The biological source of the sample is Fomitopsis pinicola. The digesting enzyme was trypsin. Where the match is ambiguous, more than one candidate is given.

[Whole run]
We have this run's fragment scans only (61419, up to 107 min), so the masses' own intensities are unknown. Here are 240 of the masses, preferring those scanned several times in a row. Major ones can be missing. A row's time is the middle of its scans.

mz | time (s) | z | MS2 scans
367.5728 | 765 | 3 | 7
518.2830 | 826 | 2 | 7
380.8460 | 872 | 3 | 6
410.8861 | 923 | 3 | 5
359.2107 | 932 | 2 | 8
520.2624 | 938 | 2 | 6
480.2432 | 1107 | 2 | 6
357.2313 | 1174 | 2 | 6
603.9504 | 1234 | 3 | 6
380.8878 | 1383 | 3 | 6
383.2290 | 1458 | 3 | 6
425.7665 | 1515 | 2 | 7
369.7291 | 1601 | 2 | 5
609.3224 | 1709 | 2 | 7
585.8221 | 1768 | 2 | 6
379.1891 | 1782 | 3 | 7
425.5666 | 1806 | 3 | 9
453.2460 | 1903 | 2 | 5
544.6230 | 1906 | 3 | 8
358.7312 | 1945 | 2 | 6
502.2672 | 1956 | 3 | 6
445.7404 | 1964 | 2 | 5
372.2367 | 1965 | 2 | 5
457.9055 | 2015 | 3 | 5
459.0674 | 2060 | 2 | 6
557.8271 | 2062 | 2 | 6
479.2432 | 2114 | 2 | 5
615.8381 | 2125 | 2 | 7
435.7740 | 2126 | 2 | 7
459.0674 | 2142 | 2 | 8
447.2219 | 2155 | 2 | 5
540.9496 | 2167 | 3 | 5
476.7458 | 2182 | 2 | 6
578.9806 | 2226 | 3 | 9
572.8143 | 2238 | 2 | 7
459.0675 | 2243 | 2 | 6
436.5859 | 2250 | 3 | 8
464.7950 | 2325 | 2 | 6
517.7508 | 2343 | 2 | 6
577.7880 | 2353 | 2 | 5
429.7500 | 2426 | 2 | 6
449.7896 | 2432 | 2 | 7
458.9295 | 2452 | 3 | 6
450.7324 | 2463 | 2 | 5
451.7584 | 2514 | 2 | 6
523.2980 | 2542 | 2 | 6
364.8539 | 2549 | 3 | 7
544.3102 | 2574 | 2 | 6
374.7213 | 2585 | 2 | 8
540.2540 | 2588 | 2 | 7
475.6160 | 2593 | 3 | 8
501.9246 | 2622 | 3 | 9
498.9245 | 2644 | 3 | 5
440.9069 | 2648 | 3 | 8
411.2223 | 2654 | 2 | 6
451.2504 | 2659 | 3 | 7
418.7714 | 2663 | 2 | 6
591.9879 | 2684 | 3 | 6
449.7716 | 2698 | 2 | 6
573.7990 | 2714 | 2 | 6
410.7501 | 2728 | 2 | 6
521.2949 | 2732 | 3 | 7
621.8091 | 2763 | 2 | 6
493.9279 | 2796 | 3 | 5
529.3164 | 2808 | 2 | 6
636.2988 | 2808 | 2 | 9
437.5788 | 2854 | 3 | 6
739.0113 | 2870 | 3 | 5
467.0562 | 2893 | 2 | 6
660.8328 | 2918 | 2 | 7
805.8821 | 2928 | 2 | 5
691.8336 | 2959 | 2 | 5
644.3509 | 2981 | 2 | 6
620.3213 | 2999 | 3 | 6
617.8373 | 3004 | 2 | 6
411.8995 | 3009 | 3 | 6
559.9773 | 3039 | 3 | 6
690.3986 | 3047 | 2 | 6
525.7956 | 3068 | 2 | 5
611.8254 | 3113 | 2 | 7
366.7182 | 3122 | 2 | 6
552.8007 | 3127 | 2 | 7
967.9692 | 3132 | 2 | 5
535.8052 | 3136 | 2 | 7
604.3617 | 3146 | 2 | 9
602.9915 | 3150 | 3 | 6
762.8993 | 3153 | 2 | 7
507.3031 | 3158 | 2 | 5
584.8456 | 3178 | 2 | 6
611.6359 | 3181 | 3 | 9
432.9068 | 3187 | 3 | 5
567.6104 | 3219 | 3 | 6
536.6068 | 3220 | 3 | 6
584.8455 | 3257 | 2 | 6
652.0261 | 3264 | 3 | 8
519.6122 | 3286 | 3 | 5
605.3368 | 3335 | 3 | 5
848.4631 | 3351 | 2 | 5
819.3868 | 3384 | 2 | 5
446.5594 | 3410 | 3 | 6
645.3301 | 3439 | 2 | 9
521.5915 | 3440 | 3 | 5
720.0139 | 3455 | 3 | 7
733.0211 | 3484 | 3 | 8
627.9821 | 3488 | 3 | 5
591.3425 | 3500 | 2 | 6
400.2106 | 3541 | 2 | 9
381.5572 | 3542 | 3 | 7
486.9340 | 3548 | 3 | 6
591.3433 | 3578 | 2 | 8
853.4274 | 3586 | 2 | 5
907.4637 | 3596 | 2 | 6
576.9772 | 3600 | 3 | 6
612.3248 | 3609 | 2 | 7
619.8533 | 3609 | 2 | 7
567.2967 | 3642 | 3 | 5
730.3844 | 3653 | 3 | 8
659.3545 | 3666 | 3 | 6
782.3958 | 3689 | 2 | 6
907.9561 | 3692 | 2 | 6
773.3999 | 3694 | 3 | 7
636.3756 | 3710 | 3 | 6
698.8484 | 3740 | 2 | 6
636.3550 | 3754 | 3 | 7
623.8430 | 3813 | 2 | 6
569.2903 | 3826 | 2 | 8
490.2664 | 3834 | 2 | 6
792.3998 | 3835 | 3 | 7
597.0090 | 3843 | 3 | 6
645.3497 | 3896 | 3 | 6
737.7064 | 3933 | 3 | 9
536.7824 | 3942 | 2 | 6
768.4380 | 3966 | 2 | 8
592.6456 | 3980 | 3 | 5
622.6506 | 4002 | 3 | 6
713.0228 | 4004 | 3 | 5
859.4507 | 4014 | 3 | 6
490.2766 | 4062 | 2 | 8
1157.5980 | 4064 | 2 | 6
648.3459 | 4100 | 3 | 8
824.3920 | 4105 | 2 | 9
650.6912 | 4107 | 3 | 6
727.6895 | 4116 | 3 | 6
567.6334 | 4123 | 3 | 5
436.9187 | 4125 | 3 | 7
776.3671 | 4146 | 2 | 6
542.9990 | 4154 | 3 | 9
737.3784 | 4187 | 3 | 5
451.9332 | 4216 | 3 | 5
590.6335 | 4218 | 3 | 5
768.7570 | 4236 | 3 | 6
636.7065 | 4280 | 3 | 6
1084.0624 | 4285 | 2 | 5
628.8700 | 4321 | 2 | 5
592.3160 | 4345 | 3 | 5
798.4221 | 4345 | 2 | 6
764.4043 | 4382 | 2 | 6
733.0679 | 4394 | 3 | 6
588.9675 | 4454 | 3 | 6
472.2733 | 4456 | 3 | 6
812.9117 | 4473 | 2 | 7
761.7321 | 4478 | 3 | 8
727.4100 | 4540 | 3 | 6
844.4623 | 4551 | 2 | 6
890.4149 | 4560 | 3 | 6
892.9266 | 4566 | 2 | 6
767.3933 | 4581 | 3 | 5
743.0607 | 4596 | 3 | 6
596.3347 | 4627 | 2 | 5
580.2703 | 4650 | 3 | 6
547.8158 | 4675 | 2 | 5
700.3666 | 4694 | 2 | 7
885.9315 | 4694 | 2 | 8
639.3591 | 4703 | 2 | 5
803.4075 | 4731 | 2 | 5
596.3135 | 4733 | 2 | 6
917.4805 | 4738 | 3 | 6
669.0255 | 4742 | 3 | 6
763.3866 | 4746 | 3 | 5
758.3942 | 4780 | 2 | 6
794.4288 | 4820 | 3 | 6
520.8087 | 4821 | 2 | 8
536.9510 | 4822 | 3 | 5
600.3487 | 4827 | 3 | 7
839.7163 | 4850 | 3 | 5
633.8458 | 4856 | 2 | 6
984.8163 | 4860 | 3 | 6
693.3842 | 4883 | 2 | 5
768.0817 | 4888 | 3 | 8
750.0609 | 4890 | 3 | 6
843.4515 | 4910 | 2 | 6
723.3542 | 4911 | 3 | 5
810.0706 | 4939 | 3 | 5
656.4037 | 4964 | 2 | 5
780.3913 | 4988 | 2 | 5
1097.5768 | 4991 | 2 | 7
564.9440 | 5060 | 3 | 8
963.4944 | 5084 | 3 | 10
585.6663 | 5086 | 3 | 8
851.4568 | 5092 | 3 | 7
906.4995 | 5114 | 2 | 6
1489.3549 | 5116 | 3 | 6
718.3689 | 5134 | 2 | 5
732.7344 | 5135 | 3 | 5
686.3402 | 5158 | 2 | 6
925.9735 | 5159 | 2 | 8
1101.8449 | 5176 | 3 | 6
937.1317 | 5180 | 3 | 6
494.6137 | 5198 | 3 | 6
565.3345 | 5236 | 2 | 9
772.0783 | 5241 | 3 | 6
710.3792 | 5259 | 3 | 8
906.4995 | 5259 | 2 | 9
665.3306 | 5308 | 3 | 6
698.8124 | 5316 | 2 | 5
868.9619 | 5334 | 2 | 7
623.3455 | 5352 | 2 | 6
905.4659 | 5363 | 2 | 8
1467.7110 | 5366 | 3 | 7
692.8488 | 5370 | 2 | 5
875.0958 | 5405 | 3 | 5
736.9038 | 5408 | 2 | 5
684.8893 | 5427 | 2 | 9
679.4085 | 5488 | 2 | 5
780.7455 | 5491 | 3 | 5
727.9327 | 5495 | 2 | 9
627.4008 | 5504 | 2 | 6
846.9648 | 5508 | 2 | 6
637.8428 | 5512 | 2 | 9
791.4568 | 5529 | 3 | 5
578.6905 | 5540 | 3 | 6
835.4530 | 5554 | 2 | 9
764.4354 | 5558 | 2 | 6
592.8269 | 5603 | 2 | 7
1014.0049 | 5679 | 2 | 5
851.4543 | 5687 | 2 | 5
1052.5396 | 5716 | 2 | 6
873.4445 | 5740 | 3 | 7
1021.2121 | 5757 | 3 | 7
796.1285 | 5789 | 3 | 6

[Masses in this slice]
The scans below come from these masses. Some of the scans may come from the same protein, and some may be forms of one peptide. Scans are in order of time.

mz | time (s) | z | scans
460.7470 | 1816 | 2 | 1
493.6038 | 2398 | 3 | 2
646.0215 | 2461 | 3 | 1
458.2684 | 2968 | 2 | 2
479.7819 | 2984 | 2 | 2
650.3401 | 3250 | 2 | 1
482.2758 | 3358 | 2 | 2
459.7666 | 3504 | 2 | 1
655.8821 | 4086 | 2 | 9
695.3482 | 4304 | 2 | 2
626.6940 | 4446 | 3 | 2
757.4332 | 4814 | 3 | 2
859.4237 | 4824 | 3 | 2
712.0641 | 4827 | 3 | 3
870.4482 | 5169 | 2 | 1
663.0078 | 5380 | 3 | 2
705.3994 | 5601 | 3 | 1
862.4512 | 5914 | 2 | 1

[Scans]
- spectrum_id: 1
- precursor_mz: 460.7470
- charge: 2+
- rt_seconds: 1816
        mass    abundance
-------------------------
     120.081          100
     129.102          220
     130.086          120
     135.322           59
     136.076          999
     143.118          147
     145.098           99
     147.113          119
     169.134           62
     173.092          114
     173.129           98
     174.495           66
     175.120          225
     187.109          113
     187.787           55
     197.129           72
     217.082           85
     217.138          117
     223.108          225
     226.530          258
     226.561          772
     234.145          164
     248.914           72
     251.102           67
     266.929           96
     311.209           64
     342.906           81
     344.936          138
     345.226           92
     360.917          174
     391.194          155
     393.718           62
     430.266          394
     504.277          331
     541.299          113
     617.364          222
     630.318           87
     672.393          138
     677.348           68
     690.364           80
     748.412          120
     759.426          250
Fragment ions: y1 at 175.120, y3 at 391.194, y4 at 504.277, y5 at 617.364, y6 at 748.412, b2 at 173.092, a2 at 145.098
Leading candidate: ATMIITDR (75%) / ATMLITDR (25%)
I/L variants: identical fragment masses.
Source protein: Sec1-like protein (FOMPIDRAFT_1142934, S8FXI3, Fomitopsis schrenkii)

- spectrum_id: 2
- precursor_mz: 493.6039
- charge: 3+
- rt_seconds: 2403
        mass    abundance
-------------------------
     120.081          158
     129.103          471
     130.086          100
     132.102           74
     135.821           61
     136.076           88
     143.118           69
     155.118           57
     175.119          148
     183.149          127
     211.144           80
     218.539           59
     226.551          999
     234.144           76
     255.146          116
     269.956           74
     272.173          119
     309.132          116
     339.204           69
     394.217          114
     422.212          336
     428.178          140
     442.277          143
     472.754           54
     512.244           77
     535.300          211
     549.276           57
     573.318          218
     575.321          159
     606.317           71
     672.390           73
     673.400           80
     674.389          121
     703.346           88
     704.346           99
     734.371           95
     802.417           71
Fragment ions: y2 at 234.144, y6 at 606.317, y7 at 734.371, y9++ at 472.754, b3 at 309.132, b4 at 422.212, b5 at 535.300, y1-H2O at 129.103, y1-NH3 at 130.086, a4 at 394.217, internal PIQ at 339.204
Leading candidate: HGNIIPIQGDISSK (90%)
Source protein: NAD-binding protein (FOMPIDRAFT_152453, S8DQE6, Fomitopsis schrenkii)

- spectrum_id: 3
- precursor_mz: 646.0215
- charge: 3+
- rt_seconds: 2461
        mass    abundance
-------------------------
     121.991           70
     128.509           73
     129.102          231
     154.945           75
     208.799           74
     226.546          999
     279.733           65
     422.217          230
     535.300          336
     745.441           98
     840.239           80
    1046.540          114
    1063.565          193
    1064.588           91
Compared with scan 2, this peptide measures about 457.25 Da heavier. Recurring here: scan 2's b4 and b5. Moved by the same mass: that scan's y6 to 1063.565 (y10 here).
Fragment ions: y10 at 1063.565, b4 at 422.217, b5 at 535.300, b7 at 745.441, y1-H2O at 129.102, y10-NH3 at 1046.540
Leading candidate: HGNIIPIQGDISSKESLK (60%)
Source protein: NAD-binding protein (FOMPIDRAFT_152453, S8DQE6, Fomitopsis schrenkii), if the peptide is right

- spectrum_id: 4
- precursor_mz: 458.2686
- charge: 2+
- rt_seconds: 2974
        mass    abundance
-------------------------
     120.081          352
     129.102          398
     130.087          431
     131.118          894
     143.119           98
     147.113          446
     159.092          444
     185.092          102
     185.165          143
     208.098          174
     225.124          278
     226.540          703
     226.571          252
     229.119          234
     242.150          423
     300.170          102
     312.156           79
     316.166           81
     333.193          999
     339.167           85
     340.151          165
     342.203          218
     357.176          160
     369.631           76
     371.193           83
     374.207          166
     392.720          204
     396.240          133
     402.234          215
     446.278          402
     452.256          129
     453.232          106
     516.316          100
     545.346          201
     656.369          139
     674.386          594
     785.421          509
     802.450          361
Fragment ions: y1 at 147.113, y2 at 333.193, y3 at 446.278, y4 at 545.346, y5 at 674.386, y6 at 802.450, b2 at 242.150, b3 at 371.193, y1-H2O at 129.102, y1-NH3 at 130.087, y2-NH3 at 316.166, y6-NH3 at 785.421, y6-H2O++ at 392.720, b2-NH3 at 225.124, b4-H2O at 452.256, b4-NH3 at 453.232, internal EV at 229.119, internal LW at 300.170, internal QEV-H2O at 339.167, internal EVL at 342.203, internal QEV at 357.176, immonium W at 159.092
Leading candidate: LQEVLWK (99%)
Source protein: NAD-binding protein (FOMPIDRAFT_152453, S8DQE6, Fomitopsis schrenkii)

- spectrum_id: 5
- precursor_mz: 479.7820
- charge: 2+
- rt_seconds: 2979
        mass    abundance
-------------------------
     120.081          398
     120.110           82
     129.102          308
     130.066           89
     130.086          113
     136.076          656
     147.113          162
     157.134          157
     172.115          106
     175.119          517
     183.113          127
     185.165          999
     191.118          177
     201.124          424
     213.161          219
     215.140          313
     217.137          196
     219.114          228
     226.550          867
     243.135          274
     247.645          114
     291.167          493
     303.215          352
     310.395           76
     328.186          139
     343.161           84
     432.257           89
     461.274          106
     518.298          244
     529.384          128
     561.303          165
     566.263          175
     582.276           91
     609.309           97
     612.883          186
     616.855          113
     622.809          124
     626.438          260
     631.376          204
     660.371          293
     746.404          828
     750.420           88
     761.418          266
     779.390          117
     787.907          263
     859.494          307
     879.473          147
Fragment ions: y1 at 147.113, y3 at 291.167, y5 at 461.274, y6 at 518.298, y7 at 631.376, y8 at 746.404, y9 at 859.494, b2 at 213.161, b3 at 328.186, y1-H2O at 129.102, y1-NH3 at 130.086, a2 at 185.165, internal DLGG at 343.161
Leading candidate: VLDLGGIGSK (99%)
Source protein: Sec1-like protein (FOMPIDRAFT_1142934, S8FXI3, Fomitopsis schrenkii)

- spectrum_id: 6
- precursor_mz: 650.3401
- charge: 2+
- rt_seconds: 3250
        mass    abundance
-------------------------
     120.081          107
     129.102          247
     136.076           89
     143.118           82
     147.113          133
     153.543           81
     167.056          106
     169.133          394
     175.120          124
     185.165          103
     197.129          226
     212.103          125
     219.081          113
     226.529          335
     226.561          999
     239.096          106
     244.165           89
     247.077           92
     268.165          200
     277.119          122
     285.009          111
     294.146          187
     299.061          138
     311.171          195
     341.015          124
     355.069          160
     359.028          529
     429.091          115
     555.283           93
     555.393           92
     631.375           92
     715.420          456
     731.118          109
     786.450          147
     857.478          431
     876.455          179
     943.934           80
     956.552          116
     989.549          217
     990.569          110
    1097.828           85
Fragment ions: y1 at 175.120, y7 at 715.420, y8 at 786.450, y9 at 857.478, y10 at 956.552, b2 at 247.077, a2 at 219.081
Leading candidate: DMPVAAPVSSGLR (99%)
Source protein: Sec1-like protein (FOMPIDRAFT_1142934, S8FXI3, Fomitopsis schrenkii)

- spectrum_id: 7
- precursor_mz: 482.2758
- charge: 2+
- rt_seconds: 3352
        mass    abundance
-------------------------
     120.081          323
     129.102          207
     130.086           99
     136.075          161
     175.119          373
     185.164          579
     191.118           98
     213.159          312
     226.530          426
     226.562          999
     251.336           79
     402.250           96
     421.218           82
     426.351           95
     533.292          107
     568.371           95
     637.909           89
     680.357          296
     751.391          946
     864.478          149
Fragment ions: y1 at 175.119, y3 at 402.250, y4 at 533.292, y5 at 680.357, y6 at 751.391, y7 at 864.478, b2 at 213.159, a2 at 185.164, immonium F at 120.081
Leading candidate: VLAFMVQR (99%)
Source protein: Sec1-like protein (FOMPIDRAFT_1142934, S8FXI3, Fomitopsis schrenkii)

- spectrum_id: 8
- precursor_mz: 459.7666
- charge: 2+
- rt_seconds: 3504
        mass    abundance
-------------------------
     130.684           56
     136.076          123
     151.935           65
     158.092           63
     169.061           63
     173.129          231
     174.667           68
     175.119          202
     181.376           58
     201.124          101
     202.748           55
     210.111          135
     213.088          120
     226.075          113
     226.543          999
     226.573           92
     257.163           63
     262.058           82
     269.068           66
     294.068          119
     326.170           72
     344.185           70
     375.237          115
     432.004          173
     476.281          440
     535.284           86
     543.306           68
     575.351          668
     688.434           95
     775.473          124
Fragment ions: y1 at 175.119, y3 at 375.237, y4 at 476.281, y5 at 575.351, y6 at 688.434, y7 at 775.473, b3 at 344.185, y1-NH3 at 158.092, y2-NH3 at 257.163, b2-H2O at 213.088, b3-H2O at 326.170, internal SL-CO at 173.129, internal SL at 201.124
Leading candidate: [Acetyl]-TSLVTTVR (98%)
Source protein: Sec1-like protein (FOMPIDRAFT_1142934, S8FXI3, Fomitopsis schrenkii)

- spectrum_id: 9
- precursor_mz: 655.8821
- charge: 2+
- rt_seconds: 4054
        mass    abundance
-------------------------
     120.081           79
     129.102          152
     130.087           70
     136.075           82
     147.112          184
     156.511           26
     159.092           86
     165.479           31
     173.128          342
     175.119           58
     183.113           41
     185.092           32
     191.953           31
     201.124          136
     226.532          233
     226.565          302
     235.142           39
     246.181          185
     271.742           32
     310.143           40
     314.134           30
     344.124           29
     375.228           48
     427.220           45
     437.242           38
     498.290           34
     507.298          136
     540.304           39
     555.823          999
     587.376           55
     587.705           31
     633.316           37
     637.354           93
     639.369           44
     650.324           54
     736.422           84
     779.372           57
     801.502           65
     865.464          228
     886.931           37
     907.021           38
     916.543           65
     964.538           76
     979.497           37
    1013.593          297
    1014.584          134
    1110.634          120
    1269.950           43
Fragment ions: nothing assigned
Leading candidate: unknown

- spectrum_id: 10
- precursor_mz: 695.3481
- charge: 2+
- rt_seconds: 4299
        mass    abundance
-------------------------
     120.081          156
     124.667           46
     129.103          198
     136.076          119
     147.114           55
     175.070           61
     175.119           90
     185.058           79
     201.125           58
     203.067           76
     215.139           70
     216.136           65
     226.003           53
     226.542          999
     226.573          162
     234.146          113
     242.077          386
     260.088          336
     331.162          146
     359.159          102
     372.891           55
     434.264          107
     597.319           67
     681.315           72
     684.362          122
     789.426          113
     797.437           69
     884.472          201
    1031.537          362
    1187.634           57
Fragment ions: y1 at 147.114, y2 at 234.146, y4 at 434.264, y5 at 597.319, y6 at 684.362, y7 at 797.437, y8 at 884.472, y9 at 1031.537, y11 at 1187.634, b2 at 203.067, b3 at 260.088, b4 at 359.159, y1-H2O at 129.103, y2-H2O at 216.136, b2-H2O at 185.058, b3-H2O at 242.077, a2 at 175.070, a4 at 331.162, internal SL at 201.125, immonium F at 120.081, immonium Y at 136.076
Leading candidate: DSGVFSLSYTVSK (99%)
Source protein: NAD-binding protein (FOMPIDRAFT_152453, S8DQE6, Fomitopsis schrenkii)

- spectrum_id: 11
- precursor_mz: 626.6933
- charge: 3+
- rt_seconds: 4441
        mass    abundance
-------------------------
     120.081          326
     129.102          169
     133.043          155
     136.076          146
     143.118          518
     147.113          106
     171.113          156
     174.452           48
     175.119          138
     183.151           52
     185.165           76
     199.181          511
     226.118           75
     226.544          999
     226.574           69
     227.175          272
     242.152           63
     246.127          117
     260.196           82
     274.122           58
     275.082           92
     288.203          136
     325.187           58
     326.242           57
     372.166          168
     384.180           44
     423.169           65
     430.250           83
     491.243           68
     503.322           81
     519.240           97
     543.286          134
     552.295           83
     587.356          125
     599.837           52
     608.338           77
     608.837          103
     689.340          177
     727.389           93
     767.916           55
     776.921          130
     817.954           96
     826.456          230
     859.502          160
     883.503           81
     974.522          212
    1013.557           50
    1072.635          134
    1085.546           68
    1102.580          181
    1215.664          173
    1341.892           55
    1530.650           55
Fragment ions: y1 at 147.113, y2 at 260.196, y5 at 503.322, y10 at 1072.635, y13++ at 727.389, y14++ at 776.921, y15++ at 826.456, b2 at 227.175, b3 at 326.242, y1-H2O at 129.102, y14-H2O++ at 767.916, a2 at 199.181
Leading candidate: ILVVDEHSQQLLGSVLK (90%)
Source protein: Sec1-like protein (FOMPIDRAFT_1142934, S8FXI3, Fomitopsis schrenkii)

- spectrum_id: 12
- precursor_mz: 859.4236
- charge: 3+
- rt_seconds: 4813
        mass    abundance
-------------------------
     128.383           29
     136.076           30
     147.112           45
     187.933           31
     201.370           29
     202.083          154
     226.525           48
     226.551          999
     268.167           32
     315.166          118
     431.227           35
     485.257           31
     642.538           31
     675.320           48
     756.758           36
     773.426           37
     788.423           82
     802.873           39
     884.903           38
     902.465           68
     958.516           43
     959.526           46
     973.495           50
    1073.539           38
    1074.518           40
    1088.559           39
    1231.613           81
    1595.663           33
Fragment ions: y1 at 147.112, y6 at 675.320, y7 at 788.423, y9 at 958.516, y10 at 1073.539, y15++ at 802.873, b2 at 202.083, b3 at 315.166, internal PGL at 268.167, internal PGLY at 431.227, immonium Y at 136.076, y9 13C at 959.526
Leading candidate: SNLINPGLYPSEM[Oxidation]ADGLINEDAVK (90%)
Source protein: NAD-binding protein (FOMPIDRAFT_152453, S8DQE6, Fomitopsis schrenkii)

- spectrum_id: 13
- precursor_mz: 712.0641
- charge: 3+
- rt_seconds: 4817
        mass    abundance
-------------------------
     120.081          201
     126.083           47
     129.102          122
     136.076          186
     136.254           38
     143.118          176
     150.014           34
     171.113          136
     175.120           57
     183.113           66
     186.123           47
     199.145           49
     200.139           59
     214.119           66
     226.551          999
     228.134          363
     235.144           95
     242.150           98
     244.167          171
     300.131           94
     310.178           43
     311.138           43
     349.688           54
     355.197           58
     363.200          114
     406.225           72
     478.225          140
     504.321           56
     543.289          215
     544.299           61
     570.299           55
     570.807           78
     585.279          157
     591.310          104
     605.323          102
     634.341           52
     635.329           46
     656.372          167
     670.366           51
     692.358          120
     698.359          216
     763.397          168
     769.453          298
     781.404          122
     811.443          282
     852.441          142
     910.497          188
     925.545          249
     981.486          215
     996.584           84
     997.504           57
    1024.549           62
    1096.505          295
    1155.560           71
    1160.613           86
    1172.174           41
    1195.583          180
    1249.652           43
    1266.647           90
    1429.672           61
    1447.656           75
Fragment ions: y2 at 244.167, y5 at 543.289, y6 at 656.372, y7 at 769.453, y9 at 925.545, y10 at 996.584, b5 at 585.279, b6 at 698.359, b6++ at 349.688, b7 at 811.443, b7++ at 406.225, b8 at 910.497, b9 at 1024.549, b11++ at 605.323, b12 at 1266.647, y1-H2O at 129.102, y3-NH3 at 355.197, b12-NH3 at 1249.652, a6 at 670.366, internal AGV at 228.134, internal NNA at 300.131, immonium Y at 136.076
Leading candidate: HGYINLLVNNAGVLLGNQPK (99%)
Source protein: NAD-binding protein (FOMPIDRAFT_152453, S8DQE6, Fomitopsis schrenkii)
Probably co-isolated: AVAYTAIYEGTSFATLDSTR/3 at m/z 713.02, with b2 at 171.113, y1 at 175.120, b3 at 242.150, y3 at 363.200, y4 at 478.225, y5 at 591.310, y6 at 692.358, y7 at 763.397, y11 at 1155.560

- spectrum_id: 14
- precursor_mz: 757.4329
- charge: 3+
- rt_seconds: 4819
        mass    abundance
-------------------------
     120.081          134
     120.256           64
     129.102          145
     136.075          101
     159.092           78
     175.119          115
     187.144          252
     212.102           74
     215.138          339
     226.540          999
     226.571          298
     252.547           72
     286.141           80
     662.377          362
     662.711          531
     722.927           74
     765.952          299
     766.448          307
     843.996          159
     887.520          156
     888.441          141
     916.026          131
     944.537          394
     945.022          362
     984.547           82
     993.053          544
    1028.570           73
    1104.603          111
Fragment ions: y1 at 175.119, y15++ at 765.952, y17++ at 843.996, y18++ at 887.520, y19++ at 916.026, y20++ at 944.537, y21++ at 993.053, y21+++ at 662.377, y22++ at 1028.570, b2 at 215.138, y21-NH3++ at 984.547, a2 at 187.144, internal PGG at 212.102, y21+++ 13C at 662.711, y15++ 13C at 766.448
Leading candidate: TLAPGGSGVSSGVITIASLASLRR (90%)
Source protein: NAD-binding protein (FOMPIDRAFT_152453, S8DQE6, Fomitopsis schrenkii)

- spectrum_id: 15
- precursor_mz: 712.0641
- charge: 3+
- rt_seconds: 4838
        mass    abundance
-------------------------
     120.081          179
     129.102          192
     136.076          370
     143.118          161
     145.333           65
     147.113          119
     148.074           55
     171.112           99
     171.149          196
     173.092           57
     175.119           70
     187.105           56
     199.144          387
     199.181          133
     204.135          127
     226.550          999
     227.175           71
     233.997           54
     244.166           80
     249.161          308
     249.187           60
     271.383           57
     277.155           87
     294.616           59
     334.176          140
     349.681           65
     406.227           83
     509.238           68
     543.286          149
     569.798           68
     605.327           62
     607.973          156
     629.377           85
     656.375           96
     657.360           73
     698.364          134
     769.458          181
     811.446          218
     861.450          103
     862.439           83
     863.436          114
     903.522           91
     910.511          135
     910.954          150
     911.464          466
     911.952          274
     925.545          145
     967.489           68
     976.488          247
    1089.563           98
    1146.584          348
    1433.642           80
Same precursor as scan 13 and at about the same time. The peaks in common include that scan's b7++, b8, b11++, y2, y5, y6, y7 and y9.
Fragment ions: y1 at 147.113, y2 at 244.166, y5 at 543.286, y6 at 656.375, y7 at 769.458, y9 at 925.545, b6 at 698.364, b6++ at 349.681, b7 at 811.446, b7++ at 406.227, b8 at 910.511, b10++ at 569.798, b11++ at 605.327, y1-H2O at 129.102, internal GYI at 334.176, immonium Y at 136.076
Leading candidate: HGYINLLVNNAGVLLGNQPK (99%)
Source protein: NAD-binding protein (FOMPIDRAFT_152453, S8DQE6, Fomitopsis schrenkii)

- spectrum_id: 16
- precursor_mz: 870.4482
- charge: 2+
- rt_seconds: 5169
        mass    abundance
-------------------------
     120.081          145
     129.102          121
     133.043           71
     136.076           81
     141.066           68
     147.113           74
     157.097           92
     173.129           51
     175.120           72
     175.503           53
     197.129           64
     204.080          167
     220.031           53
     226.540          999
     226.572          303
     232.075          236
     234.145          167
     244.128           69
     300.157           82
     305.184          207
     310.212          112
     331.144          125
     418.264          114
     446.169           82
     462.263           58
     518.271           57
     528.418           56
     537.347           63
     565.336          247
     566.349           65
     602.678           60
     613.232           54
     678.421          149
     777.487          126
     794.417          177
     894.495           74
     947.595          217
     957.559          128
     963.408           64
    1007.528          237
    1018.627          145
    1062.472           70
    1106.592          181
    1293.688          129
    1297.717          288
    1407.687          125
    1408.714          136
Fragment ions: y1 at 147.113, y2 at 234.145, y3 at 305.184, y4 at 418.264, y5 at 565.336, y6 at 678.421, y7 at 777.487, y9 at 947.595, y10 at 1018.627, b2 at 157.097, b3 at 244.128, b10 at 963.408, b11 at 1062.472, a2 at 129.102, immonium F at 120.081
Leading candidate: VGSTDDM[Oxidation]AGLVIFLASK (99%)
Source protein: NAD-binding protein (FOMPIDRAFT_152453, S8DQE6, Fomitopsis schrenkii)
Probably co-isolated: C[Carbamidomethyl]AVDWVNVLYQSGAR/2 at m/z 869.42, with y1 at 175.120, b2 at 232.075, b3 at 331.144, b4 at 446.169, y5 at 518.271, y7 at 794.417, y9 at 1007.528, y10 at 1106.592

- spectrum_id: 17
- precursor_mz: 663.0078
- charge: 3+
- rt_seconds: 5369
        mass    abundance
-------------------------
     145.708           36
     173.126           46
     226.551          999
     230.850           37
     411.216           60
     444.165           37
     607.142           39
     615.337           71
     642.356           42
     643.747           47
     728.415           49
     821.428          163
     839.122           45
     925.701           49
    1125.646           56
Fragment ions: y5 at 615.337, y6 at 728.415, y10 at 1125.646, a2 at 173.126
Leading candidate: LSM[Oxidation]AEQDAVNALLHFGVR (60%)
Source protein: Sec1-like protein (FOMPIDRAFT_1142934, S8FXI3, Fomitopsis schrenkii), if the peptide is right

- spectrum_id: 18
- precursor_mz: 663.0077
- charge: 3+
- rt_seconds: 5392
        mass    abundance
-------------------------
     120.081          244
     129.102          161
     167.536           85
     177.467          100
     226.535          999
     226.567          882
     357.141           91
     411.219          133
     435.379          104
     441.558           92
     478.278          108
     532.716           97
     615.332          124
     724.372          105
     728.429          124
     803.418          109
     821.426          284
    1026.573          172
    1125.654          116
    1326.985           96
Fragment ions: y4 at 478.278, y5 at 615.332, y6 at 728.429, y9 at 1026.573, y10 at 1125.654, immonium F at 120.081
Leading candidate: LSM[Oxidation]AEQDAVNALLHFGVR (90%)
Source protein: Sec1-like protein (FOMPIDRAFT_1142934, S8FXI3, Fomitopsis schrenkii)

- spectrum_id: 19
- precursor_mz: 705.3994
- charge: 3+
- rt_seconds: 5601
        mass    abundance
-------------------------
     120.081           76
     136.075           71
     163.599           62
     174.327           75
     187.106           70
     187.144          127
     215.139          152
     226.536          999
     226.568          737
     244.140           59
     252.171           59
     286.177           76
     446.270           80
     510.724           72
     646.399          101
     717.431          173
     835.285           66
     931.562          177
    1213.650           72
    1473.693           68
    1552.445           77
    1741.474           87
Fragment ions: y4 at 446.270, y6 at 646.399, y7 at 717.431, y9 at 931.562, b2 at 215.139, b3 at 286.177, a2 at 187.144
Leading candidate: TLAPGGSGVSSGVITIASLASLR (90%)
Source protein: NAD-binding protein (FOMPIDRAFT_152453, S8DQE6, Fomitopsis schrenkii)

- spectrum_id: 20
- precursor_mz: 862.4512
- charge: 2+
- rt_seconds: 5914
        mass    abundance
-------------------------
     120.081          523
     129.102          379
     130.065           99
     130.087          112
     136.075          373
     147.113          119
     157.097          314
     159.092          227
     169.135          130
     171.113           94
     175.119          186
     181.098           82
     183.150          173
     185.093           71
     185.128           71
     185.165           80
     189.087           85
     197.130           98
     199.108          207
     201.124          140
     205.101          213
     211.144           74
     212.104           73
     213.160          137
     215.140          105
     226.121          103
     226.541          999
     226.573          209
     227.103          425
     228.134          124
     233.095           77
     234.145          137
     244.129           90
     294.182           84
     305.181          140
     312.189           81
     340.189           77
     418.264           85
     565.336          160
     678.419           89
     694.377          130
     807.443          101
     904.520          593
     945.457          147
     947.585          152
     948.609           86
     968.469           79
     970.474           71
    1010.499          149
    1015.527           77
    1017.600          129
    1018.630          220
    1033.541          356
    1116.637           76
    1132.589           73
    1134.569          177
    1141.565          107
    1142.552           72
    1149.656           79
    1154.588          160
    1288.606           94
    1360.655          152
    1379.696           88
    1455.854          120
Against scan 16, this peptide measures about 15.99 Da lighter. The peaks in common include scan 16's y1, y2, y3, y4, y5, y6, y9 and y10.
Fragment ions: y1 at 147.113, y2 at 234.145, y3 at 305.181, y4 at 418.264, y5 at 565.336, y6 at 678.419, y9 at 947.585, y10 at 1018.630, y11 at 1149.656, b2 at 157.097, b3 at 244.129, y1-NH3 at 130.087, b3-H2O at 226.121, b12-H2O at 1141.565, b13-H2O at 1288.606, a2 at 129.102, immonium F at 120.081
Leading candidate: VGSTDDMAGLVIFLASK (99%)
Source protein: NAD-binding protein (FOMPIDRAFT_152453, S8DQE6, Fomitopsis schrenkii)

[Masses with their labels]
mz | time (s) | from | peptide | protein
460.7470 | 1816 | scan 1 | ATMIITDR (I or L uncertain) | Sec1-like protein (S8FXI3)
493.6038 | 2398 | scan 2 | HGNIIPIQGDISSK | NAD-binding protein (S8DQE6)
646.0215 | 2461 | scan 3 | HGNIIPIQGDISSKESLK (uncertain) | NAD-binding protein (S8DQE6), if the peptide is right
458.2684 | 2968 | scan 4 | LQEVLWK | NAD-binding protein (S8DQE6)
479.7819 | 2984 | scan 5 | VLDLGGIGSK | Sec1-like protein (S8FXI3)
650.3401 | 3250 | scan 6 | DMPVAAPVSSGLR | Sec1-like protein (S8FXI3)
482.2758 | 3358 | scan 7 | VLAFMVQR | Sec1-like protein (S8FXI3)
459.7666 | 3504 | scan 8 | [Acetyl]-TSLVTTVR | Sec1-like protein (S8FXI3)
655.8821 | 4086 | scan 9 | unassigned | -
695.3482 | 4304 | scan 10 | DSGVFSLSYTVSK | NAD-binding protein (S8DQE6)
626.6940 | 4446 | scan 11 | ILVVDEHSQQLLGSVLK | Sec1-like protein (S8FXI3)
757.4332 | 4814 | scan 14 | TLAPGGSGVSSGVITIASLASLRR | NAD-binding protein (S8DQE6)
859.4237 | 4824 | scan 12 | SNLINPGLYPSEM[Oxidation]ADGLINEDAVK | NAD-binding protein (S8DQE6)
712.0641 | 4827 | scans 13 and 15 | HGYINLLVNNAGVLLGNQPK | NAD-binding protein (S8DQE6)
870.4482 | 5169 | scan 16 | VGSTDDM[Oxidation]AGLVIFLASK | NAD-binding protein (S8DQE6)
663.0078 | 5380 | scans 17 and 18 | LSM[Oxidation]AEQDAVNALLHFGVR | Sec1-like protein (S8FXI3)
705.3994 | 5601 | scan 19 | TLAPGGSGVSSGVITIASLASLR | NAD-binding protein (S8DQE6)
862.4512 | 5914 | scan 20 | VGSTDDMAGLVIFLASK | NAD-binding protein (S8DQE6)

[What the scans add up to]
- Scans 1, 5, 6, 7, 8, 11 and 18: 7 peptides of Sec1-like protein (FOMPIDRAFT_1142934, S8FXI3, Fomitopsis schrenkii). These scans cover residues 2-9, 27-43, 249-256, 279-286, 487-504, 559-571 and 652-661 of its 742 residues. Scan 17 may belong here too.
- Scans 2, 4, 10, 12, 13, 14, 15, 16, 19 and 20: 8 peptides of NAD-binding protein (FOMPIDRAFT_152453, S8DQE6, Fomitopsis schrenkii). These scans cover residues 62-75, 89-108, 122-128, 164-200, 221-244 and 252-268 of its 292 residues. Scan 3 may belong here too.